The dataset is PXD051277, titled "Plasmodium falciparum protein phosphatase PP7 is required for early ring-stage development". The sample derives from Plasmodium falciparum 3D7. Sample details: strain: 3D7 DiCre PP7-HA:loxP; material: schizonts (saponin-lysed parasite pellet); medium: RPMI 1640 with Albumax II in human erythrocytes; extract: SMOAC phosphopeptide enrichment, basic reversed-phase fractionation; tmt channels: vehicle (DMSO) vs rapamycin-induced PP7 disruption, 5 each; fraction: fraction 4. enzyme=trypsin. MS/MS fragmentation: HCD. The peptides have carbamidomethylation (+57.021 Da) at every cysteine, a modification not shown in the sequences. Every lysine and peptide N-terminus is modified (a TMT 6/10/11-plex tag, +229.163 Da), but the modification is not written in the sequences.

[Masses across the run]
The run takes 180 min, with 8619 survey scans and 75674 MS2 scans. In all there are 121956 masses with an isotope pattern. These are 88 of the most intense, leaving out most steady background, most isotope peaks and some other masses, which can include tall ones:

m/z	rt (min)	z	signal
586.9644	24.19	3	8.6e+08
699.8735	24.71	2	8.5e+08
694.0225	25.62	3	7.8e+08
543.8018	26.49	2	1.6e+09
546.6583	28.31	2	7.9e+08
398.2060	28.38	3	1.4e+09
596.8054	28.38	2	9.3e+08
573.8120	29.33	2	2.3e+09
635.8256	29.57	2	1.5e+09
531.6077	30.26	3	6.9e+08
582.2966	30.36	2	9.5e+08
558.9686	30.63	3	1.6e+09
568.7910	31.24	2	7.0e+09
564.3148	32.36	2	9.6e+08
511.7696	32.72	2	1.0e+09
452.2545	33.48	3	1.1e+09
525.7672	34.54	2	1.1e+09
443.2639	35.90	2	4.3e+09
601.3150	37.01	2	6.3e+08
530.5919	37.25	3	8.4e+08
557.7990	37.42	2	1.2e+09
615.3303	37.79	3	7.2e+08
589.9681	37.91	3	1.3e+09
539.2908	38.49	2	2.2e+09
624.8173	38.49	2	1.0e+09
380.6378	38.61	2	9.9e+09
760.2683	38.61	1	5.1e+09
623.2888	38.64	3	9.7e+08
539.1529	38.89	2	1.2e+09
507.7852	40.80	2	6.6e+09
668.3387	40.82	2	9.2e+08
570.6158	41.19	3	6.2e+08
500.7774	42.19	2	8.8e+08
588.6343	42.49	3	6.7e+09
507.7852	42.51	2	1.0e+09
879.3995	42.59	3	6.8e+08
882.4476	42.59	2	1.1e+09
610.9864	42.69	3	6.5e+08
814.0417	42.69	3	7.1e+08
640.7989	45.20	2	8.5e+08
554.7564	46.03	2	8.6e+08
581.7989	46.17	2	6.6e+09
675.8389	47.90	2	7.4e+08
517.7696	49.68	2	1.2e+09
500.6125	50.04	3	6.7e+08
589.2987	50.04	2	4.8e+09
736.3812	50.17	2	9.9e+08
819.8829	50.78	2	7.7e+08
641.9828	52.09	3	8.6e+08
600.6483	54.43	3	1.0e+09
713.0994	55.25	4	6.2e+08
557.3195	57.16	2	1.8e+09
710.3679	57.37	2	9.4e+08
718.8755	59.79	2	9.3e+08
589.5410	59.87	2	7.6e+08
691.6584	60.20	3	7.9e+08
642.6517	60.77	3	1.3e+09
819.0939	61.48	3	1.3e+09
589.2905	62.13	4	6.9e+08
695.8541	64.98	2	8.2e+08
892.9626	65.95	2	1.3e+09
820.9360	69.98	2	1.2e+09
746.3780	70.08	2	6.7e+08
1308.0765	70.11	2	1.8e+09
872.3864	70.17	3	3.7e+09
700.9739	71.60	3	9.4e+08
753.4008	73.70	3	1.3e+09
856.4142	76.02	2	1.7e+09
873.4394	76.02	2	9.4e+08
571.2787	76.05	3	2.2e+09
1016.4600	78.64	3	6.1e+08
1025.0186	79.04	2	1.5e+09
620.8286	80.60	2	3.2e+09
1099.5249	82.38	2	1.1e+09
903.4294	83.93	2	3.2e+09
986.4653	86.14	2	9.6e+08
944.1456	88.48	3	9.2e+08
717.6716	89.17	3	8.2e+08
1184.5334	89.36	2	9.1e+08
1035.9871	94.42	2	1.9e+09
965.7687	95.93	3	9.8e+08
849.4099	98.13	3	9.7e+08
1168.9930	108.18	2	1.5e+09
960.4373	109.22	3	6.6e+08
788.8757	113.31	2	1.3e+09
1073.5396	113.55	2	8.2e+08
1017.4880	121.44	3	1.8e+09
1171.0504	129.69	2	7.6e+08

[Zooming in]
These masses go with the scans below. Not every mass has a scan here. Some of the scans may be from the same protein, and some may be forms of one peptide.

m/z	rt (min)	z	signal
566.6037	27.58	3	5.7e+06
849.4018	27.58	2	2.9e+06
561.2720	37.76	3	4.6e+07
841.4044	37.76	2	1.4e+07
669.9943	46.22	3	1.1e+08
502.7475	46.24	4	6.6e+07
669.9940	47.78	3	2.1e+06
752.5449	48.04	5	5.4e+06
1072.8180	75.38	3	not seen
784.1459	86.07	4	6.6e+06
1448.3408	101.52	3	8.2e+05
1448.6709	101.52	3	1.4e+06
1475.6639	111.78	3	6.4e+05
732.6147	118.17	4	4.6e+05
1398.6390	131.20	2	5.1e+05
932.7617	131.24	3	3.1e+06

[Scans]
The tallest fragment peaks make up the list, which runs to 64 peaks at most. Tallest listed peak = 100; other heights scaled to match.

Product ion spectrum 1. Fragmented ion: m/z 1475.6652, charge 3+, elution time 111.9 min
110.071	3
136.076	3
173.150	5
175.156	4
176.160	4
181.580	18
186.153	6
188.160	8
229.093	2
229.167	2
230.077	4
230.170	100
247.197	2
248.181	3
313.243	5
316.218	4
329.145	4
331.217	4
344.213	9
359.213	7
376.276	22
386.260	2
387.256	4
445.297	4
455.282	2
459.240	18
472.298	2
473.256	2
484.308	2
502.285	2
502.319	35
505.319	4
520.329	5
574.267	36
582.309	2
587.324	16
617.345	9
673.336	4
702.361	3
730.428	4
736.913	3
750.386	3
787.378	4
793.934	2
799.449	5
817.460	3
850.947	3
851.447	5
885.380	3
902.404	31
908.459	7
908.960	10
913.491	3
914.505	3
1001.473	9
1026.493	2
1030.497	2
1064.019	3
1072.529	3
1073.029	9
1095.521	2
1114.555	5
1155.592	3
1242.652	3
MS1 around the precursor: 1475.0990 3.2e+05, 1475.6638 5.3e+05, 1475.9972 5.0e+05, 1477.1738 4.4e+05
Leading candidate: NDDVNDVIKNDDVNDVINNDDEEGANNS(+79.97)LDGS(+79.97)K via the M+2 peak
How sure: good, 90%
Other possibilities: none found
Protein: DNA 5'-3' helicase (PF3D7_0934100, Q8I2H7)
Annotation: cleaved tag 230.170 | b3 574.267 | y3-H3PO4 502.319 | b6 902.404 | y1 376.276 | b2 459.240 | b12++ 13C 908.960 | b15++ 13C 1073.029 | b1 344.213 | y4-H3PO4 617.345 | b7 1001.473 | b12++ 908.459 | b8 1114.555 | b11++ 13C 851.447 | y5-H3PO4 730.428 | b4 673.336 | y2-H3PO4 445.297 | int(DVN) 329.145 | b5 787.378 | a1 316.218 | int(ND) 230.077 | b11++ 850.947 | b15++ 1072.529 | b15-NH3++ 1064.019 | b6-NH3 885.380 | int(KNDD) 702.361 | int(NN) 229.093

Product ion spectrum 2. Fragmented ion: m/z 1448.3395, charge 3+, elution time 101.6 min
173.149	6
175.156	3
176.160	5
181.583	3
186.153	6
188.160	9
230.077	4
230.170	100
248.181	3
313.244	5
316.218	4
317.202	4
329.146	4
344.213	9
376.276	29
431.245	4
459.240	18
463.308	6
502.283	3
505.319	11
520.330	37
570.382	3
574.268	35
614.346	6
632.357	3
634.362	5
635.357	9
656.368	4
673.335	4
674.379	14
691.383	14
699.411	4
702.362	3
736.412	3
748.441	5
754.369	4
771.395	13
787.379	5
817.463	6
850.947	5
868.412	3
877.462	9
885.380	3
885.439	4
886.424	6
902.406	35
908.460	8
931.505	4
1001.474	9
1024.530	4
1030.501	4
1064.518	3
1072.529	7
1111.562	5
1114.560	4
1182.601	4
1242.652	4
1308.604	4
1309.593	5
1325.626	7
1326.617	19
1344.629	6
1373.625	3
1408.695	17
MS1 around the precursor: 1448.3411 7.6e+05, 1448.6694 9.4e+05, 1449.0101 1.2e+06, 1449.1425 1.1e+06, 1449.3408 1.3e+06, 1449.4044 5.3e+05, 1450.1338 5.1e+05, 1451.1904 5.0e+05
Leading candidate: NDDVNDVIKNDDVNDVINNDDEEGANNS(+79.97)LDGSK
How sure: firm, 99%
Other possibilities: none found
Protein: DNA 5'-3' helicase (PF3D7_0934100, Q8I2H7)
Annotation: cleaved tag 230.170 | y3 520.330 | b3 574.268 | b6 902.406 | y1 376.276 | b2 459.240 | b1 344.213 | b7 1001.474 | y4 635.357 | b12++ 908.460 | b15++ 1072.529 | y6-H3PO4 817.463 | y2 463.308 | y5 748.441 | b5 787.379 | b11++ 850.947 | y7-H3PO4 931.505 | b4 673.335 | b8 1114.560 | a2 431.245 | int(DVN) 329.146 | a1 316.218 | int(ND) 230.077 | int(KNDD) 702.362 | b6-NH3 885.380 | b9++ 736.412

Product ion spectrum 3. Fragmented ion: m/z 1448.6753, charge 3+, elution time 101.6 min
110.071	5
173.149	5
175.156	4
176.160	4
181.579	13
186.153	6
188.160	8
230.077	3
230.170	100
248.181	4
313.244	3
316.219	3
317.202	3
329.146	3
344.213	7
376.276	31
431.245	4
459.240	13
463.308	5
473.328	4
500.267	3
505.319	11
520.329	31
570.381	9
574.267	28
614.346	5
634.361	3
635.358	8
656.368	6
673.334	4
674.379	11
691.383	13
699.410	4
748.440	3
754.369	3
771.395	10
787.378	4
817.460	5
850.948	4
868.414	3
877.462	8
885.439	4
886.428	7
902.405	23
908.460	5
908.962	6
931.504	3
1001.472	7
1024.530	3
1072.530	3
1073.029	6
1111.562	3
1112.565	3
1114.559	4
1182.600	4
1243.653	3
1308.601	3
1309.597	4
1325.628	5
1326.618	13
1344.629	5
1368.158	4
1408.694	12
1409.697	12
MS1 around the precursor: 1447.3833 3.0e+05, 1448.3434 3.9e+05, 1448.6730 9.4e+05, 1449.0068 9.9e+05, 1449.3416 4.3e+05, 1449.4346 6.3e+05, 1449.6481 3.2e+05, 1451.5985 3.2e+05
Leading candidate: NDDVNDVIKNDDVNDVINNDDEEGANNS(+79.97)LDGSK via the M+1 peak
How sure: good, 90%
Other possibilities: none found
Protein: DNA 5'-3' helicase (PF3D7_0934100, Q8I2H7)
Annotation: cleaved tag 230.170 | y1 376.276 | y3 520.329 | b3 574.267 | b6 902.405 | b2 459.240 | y4 635.358 | b7 1001.472 | b1 344.213 | b12++ 13C 908.962 | b15++ 13C 1073.029 | y2 463.308 | y6-H3PO4 817.460 | b12++ 908.460 | b5 787.378 | a2 431.245 | b11++ 850.948 | b4 673.334 | b8 1114.559 | y5 748.440 | b15++ 1072.530 | int(DVN) 329.146 | y7-H3PO4 931.504 | a1 316.219

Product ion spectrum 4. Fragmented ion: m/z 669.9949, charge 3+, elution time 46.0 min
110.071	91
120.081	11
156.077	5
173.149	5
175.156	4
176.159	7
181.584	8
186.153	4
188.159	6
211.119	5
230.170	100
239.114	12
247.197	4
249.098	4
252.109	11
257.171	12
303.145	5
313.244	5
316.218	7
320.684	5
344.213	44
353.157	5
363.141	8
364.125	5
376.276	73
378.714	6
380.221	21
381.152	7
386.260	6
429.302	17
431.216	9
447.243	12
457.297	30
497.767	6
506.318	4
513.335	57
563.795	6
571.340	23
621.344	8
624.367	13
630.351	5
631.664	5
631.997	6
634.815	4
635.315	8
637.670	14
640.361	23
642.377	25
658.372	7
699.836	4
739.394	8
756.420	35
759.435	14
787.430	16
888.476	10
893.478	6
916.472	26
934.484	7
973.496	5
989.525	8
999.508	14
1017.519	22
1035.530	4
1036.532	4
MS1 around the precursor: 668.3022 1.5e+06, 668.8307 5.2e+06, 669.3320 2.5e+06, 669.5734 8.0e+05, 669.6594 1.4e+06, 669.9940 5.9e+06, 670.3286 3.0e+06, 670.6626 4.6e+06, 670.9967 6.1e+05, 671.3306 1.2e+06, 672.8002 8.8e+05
Leading candidate: NINS(+79.97)FETHNEHK
How sure: good, 95%
Other possibilities: none found
Protein: Uncharacterized protein (PF3D7_0726400, C0H4P4)
Annotation: cleaved tag 230.170 | Imm-H 110.071 | y1 376.276 | y2 513.335 | b1 344.213 | y4 756.420 | b2 457.297 | b6-H3PO4 916.472 | y3 642.377 | b4-H3PO4 640.361 | b3 571.340 | b7-H3PO4 1017.519 | a2 429.302 | b5-H3PO4 787.430 | y3-H2O 624.367 | y2++ 257.171 | y5++ 447.243 | int(TH) 239.114 | int(HN) 252.109 | Imm-F 120.081 | y4-NH3 739.394 | int(HNE-H2O) 363.141 | a1 316.218 | int(HNE) 381.152 | y5 893.478 | y6++ 497.767 | y4++ 378.714 | int(THN) 353.157 | int(TH-CO) 211.119 | b9-H3PO4++ 634.815

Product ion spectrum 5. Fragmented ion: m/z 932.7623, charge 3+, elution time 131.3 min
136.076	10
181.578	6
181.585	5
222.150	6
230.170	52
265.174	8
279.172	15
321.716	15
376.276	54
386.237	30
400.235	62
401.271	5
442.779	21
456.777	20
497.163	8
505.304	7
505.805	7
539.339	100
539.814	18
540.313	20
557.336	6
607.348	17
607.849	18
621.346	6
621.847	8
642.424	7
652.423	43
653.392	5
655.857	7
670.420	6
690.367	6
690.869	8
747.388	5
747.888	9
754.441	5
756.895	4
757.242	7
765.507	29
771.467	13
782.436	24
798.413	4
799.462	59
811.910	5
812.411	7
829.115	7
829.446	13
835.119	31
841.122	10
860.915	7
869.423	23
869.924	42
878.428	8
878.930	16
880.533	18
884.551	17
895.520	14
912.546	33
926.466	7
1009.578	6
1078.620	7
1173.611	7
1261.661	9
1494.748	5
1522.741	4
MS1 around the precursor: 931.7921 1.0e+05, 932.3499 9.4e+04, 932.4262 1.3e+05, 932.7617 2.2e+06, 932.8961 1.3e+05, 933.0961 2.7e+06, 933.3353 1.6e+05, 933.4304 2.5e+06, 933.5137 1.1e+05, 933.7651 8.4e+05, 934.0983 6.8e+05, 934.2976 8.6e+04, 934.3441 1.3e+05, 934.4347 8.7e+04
Leading candidate: GRNIELPS(+79.97)YS(+79.97)S(+79.97)NEDLIYK
How sure: good, 90%
Other possibilities: none found
Protein: Uncharacterized protein (PF3D7_0726400, C0H4P4)
Annotation: y2 539.339 | b5++ 400.235 | b5 799.462 | y1 376.276 | cleaved tag 230.170 | y3 652.423 | b6 912.546 | y4 765.507 | b5-NH3 782.436 | b3-NH3 540.313 | b6++ 456.777 | b8-H3PO4++ 539.814 | y5 880.533 | a6 884.551 | b3++ 279.172 | b6-NH3 895.520 | a5 771.467 | Imm-Y 136.076 | b9-H3PO4++ 13C 621.847 | a4 642.424 | b8-H3PO4 1078.620 | b7++ 13C 505.805 | b7++ 505.304 | b9-H3PO4++ 621.346 | y6 1009.578 | b4 670.420 | b3 557.336 | b2++ 222.150 | b4-NH3 653.392

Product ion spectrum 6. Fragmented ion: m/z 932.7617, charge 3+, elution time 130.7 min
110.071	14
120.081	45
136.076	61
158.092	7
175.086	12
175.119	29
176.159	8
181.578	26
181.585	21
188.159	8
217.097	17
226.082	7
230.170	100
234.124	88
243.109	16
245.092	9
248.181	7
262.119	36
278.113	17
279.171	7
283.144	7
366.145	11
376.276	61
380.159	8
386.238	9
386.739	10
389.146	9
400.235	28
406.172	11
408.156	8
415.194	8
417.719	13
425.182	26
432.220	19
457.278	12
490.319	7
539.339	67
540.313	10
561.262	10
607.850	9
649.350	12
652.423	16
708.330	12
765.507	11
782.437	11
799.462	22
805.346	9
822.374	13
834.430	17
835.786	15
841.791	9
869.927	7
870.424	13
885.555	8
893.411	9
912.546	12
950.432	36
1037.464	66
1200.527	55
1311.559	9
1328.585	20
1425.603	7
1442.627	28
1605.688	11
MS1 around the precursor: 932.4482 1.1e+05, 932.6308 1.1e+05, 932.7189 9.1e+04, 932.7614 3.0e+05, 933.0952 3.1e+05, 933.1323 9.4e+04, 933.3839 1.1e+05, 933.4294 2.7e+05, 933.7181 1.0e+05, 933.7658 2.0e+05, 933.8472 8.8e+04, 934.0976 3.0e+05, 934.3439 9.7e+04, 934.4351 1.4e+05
Leading candidate: GRNIELPS(+79.97)YS(+79.97)S(+79.97)NEDLIYK
How sure: speculative, 20%
Other possibilities: GRNIELPSY(+79.97)S(+79.97)S(+79.97)NEDLIYK - speculative, 20%; GRNIELPS(+79.97)Y(+79.97)SS(+79.97)NEDLIYK - speculative, 20%; GRNIELPS(+79.97)Y(+79.97)S(+79.97)SNEDLIYK - speculative, 20%; something unlisted - speculative, 20%
Too few site-determining ions to place the modification firmly.
Protein: Uncharacterized protein (PF3D7_0726400, C0H4P4)
Annotation, taking the likeliest candidate: cleaved tag 230.170 | y2 539.339 | y1 376.276 | Imm-Y 136.076 | b5++ 400.235 | b5 799.462 | y3 652.423 | b6 912.546 | y4 765.507 | b5-NH3 782.437 | b3-NH3 540.313 | b3++ 279.171

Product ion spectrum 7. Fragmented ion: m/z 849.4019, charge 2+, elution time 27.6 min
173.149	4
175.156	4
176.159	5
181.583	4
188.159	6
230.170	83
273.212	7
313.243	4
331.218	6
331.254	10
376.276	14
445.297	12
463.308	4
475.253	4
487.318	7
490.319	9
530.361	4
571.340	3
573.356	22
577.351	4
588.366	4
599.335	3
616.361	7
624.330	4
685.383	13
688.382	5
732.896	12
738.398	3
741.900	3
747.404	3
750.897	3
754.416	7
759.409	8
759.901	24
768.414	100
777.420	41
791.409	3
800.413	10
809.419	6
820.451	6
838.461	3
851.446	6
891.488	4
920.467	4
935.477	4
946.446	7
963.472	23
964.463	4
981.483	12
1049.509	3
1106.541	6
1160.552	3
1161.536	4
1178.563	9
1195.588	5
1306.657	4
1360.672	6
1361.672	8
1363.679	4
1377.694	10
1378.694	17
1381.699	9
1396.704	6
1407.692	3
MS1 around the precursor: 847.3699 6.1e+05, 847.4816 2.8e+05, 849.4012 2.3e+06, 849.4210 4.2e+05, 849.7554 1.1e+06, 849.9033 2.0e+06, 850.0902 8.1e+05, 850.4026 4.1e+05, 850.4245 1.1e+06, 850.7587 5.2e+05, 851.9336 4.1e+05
Leading candidate: TRES(+79.97)YDM(+15.99)NK
How sure: good, 90%
Other possibilities: none found
Protein: Uncharacterized protein (PF3D7_0726400, C0H4P4)
Annotation: cleaved tag 230.170 | b6-H3PO4 963.472 | y3-CH4SO 573.356 | y1 376.276 | b4-H3PO4 685.383 | precursor-H3PO4++ 800.413 | y2 490.319 | b2 487.318 | b3 616.361 | y5-CH4SO 851.446 | b1 331.218 | y4-CH4SO 688.382 | a3 588.366 | b3-NH3 599.335

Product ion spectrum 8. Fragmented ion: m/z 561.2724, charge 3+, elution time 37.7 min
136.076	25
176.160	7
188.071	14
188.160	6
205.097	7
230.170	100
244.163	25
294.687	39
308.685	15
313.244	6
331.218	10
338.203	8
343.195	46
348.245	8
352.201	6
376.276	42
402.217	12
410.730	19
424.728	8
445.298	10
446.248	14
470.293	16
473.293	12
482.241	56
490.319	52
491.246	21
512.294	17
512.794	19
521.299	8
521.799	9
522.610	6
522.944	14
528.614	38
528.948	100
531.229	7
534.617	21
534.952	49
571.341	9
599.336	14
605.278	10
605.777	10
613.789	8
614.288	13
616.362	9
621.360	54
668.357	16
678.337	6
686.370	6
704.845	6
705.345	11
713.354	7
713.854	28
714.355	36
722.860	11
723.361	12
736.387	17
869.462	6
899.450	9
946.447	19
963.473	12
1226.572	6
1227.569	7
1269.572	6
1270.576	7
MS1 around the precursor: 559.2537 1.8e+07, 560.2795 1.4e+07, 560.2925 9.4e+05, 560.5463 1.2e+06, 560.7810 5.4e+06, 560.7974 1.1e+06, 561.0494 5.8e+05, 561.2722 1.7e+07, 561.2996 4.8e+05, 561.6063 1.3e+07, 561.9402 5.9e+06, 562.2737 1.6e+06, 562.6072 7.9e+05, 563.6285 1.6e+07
Relative to scan 7, the neutral mass is about 15.99 Da lighter. Recurring here: scan 7's b1, b3, y1 and y2.
Leading candidate: TRES(+79.97)YDMNK
How sure: firm, 99%
Other possibilities: none found
Protein: Uncharacterized protein (PF3D7_0726400, C0H4P4)
Annotation: cleaved tag 230.170 | b6-H3PO4++ 482.241 | y3 621.360 | y2 490.319 | b4-H3PO4++ 343.195 | y1 376.276 | precursor-H3PO4+++ 528.614 | Imm-Y 136.076 | b2++ 244.163 | y4 736.387 | b2-NH3 470.293 | b3++ 308.685 | b3-NH3 599.336 | y2-NH3 473.293 | b6-H3PO4 963.473 | b1 331.218 | b3 616.362 | y5 899.450 | b5-H3PO4++ 424.728 | b6++ 531.229

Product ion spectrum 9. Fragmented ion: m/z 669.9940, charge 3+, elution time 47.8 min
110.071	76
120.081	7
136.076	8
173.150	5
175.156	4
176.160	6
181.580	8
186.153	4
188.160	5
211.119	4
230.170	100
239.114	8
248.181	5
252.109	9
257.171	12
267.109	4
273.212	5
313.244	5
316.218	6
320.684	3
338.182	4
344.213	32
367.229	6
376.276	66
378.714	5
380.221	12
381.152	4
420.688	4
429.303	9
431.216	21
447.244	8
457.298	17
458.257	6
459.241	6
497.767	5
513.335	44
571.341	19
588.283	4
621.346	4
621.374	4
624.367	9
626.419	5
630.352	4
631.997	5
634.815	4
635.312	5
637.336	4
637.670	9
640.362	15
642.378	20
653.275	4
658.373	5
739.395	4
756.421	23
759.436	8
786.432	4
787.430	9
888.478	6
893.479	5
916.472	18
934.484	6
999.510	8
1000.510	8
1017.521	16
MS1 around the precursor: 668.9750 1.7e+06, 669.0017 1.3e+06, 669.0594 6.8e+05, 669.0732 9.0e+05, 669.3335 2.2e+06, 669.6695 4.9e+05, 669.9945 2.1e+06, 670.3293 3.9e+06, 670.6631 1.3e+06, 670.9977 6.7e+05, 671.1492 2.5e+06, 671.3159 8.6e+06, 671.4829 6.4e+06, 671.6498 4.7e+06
The same precursor as scan 4, but 2 min later. Shared peaks include scan 4's y2, y2++, y3, y4, y4++, y5, y5++ and y6++.
Leading candidate: NINS(+79.97)FETHNEHK
How sure: good, 95%
Other possibilities: NINSFET(+79.97)HNEHK - speculative, 5%
Too few site-determining ions to place the modification firmly.
Protein: Uncharacterized protein (PF3D7_0726400, C0H4P4)
Annotation, taking the likeliest candidate: cleaved tag 230.170 | Imm-H 110.071 | y1 376.276 | y2 513.335 | b1 344.213 | y4 756.421 | y3 642.378 | b3 571.341 | b6-H3PO4 916.472 | b2 457.298 | b7-H3PO4 1017.521 | b4-H3PO4 640.362 | y2++ 257.171 | b5-H3PO4 787.430 | a2 429.303 | precursor-H3PO4+++ 13C 637.670 | y3-H2O 624.367 | int(HN) 252.109 | int(TH) 239.114 | y5++ 447.244 | Imm-F 120.081 | a1 316.218 | y6++ 497.767 | y4++ 378.714 | y5 893.479 | b9-H3PO4++ 13C 635.312 | int(TH-CO) 211.119 | precursor-H3PO4+++ 637.336 | int(HNE) 381.152 | int(EH) 267.109 | b9-H3PO4++ 634.815 | y4-NH3 739.395

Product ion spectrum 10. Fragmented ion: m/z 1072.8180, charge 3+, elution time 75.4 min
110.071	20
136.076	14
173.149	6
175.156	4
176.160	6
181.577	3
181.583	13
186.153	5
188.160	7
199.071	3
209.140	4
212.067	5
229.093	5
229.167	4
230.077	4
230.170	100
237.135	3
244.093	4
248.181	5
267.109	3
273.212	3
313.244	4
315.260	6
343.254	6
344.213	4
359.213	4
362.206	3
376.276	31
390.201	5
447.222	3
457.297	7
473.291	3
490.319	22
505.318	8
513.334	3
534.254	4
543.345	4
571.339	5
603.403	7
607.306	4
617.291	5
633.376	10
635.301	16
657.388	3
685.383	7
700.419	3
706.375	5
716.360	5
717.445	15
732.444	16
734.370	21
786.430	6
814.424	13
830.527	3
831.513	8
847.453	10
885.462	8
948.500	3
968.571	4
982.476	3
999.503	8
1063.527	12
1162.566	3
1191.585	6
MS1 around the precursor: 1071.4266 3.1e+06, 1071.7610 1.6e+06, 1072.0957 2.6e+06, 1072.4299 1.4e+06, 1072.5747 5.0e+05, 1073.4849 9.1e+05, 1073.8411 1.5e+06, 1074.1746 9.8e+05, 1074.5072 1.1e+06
Leading candidate: INNNEANYNNS(+79.97)EEDNNNNININK
How sure: fair, 80%
Other possibilities: INNNEANY(+79.97)NNSEEDNNNNININK - speculative, 5%
Too few site-determining ions to place the modification firmly.
Protein: Uncharacterized protein (PF3D7_0726400, C0H4P4)
Annotation, taking the likeliest candidate: cleaved tag 230.170 | y1 376.276 | y2 490.319 | y4 717.445 | Imm-Y 136.076 | b5 814.424 | b7 999.503 | b6 885.462 | y3 603.403 | b4 685.383 | b2 457.297 | b1 343.254 | a5 786.430 | a1 315.260 | b3 571.339 | a3 543.345 | y5 830.527 | y4-NH3 700.419 | a4 657.388 | b8 1162.566 | y2-NH3 473.291 | b7-NH3 982.476

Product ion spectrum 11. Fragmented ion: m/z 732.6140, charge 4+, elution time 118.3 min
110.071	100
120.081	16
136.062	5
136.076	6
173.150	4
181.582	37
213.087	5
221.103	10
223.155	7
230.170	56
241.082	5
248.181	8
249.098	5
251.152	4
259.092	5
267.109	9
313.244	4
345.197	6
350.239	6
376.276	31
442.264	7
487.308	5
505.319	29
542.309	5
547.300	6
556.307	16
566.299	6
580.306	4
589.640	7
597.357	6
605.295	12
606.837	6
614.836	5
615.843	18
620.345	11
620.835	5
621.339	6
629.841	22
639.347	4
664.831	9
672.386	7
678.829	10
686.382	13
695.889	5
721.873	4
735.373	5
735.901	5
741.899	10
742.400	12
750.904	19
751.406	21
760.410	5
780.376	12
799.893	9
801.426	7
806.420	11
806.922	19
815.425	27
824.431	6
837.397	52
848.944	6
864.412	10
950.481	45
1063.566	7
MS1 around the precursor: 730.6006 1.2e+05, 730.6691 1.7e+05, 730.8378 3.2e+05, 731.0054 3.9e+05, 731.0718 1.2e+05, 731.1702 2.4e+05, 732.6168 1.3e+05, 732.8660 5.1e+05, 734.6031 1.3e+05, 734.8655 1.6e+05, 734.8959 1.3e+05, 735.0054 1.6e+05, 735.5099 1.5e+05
Leading candidate: DRLISS(+79.97)NNFIEEHIIGCDEK
How sure: tentative, 50%
Other possibilities: DRLIS(+79.97)SNNFIEEHIIGCDEK - tentative, 50%
Too few site-determining ions to place the modification firmly.
Protein: Uncharacterized protein (PF3D7_0726400, C0H4P4)
Annotation, taking the likeliest candidate: Imm-H 110.071 | cleaved tag 230.170 | y5 837.397 | y6 950.481 | y1 376.276 | y2 505.319 | b12-H3PO4++ 815.425 | b9-H3PO4++ 629.841 | b11-H3PO4++ 13C 751.406 | b11-H3PO4++ 750.904 | Imm-F 120.081 | b8-H3PO4++ 556.307 | b10-H3PO4++ 686.382 | b8++ 605.295 | y4 780.376 | y3 620.345 | b9++ 678.829 | b12++ 864.412 | b11++ 799.893 | int(EH) 267.109 | b6-H3PO4++ 442.264 | y7 1063.566 | b3-NH3 597.357 | b1 345.197 | int(EE-H2O) 241.082 | y2-H2O 487.308 | b10++ 735.373 | int(EH-H2O) 249.098 | int(EE) 259.092 | b2++ 251.152

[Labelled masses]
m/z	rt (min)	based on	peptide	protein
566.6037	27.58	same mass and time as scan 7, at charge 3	TRES(+79.97)YDM(+15.99)NK	Uncharacterized protein (C0H4P4)
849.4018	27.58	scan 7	TRES(+79.97)YDM(+15.99)NK	Uncharacterized protein (C0H4P4)
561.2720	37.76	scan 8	TRES(+79.97)YDMNK	Uncharacterized protein (C0H4P4)
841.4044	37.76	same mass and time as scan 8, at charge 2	TRES(+79.97)YDMNK	Uncharacterized protein (C0H4P4)
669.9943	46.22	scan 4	NINS(+79.97)FETHNEHK	Uncharacterized protein (C0H4P4)
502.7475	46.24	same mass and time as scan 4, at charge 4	NINS(+79.97)FETHNEHK	Uncharacterized protein (C0H4P4)
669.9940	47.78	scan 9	NINS(+79.97)FETHNEHK (site uncertain)	Uncharacterized protein (C0H4P4)
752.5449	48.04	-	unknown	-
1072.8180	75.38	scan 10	INNNEANYNNS(+79.97)EEDNNNNININK (site uncertain)	Uncharacterized protein (C0H4P4)
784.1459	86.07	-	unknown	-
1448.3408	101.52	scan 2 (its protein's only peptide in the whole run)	NDDVNDVIKNDDVNDVINNDDEEGANNS(+79.97)LDGSK	DNA 5'-3' helicase (Q8I2H7) (rests on one peptide)
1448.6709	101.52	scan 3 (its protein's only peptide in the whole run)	NDDVNDVIKNDDVNDVINNDDEEGANNS(+79.97)LDGSK via the M+1 peak	DNA 5'-3' helicase (Q8I2H7) (rests on one peptide)
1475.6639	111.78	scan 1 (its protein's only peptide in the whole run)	NDDVNDVIKNDDVNDVINNDDEEGANNS(+79.97)LDGS(+79.97)K via the M+2 peak	DNA 5'-3' helicase (Q8I2H7) (rests on one peptide)
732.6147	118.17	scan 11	DRLISS(+79.97)NNFIEEHIIGCDEK (site uncertain)	Uncharacterized protein (C0H4P4)
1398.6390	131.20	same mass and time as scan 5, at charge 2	GRNIELPS(+79.97)YS(+79.97)S(+79.97)NEDLIYK	Uncharacterized protein (C0H4P4)
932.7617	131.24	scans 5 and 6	GRNIELPS(+79.97)YS(+79.97)S(+79.97)NEDLIYK	Uncharacterized protein (C0H4P4)

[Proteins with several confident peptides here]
- Scans 4, 5, 6, 7, 8, 9, 10 and 11: 5 peptides of Uncharacterized protein (PF3D7_0726400, C0H4P4). These scans cover residues 921-943, 1257-1276, 1446-1457, 1874-1882 and 2144-2161 of its 4944 residues.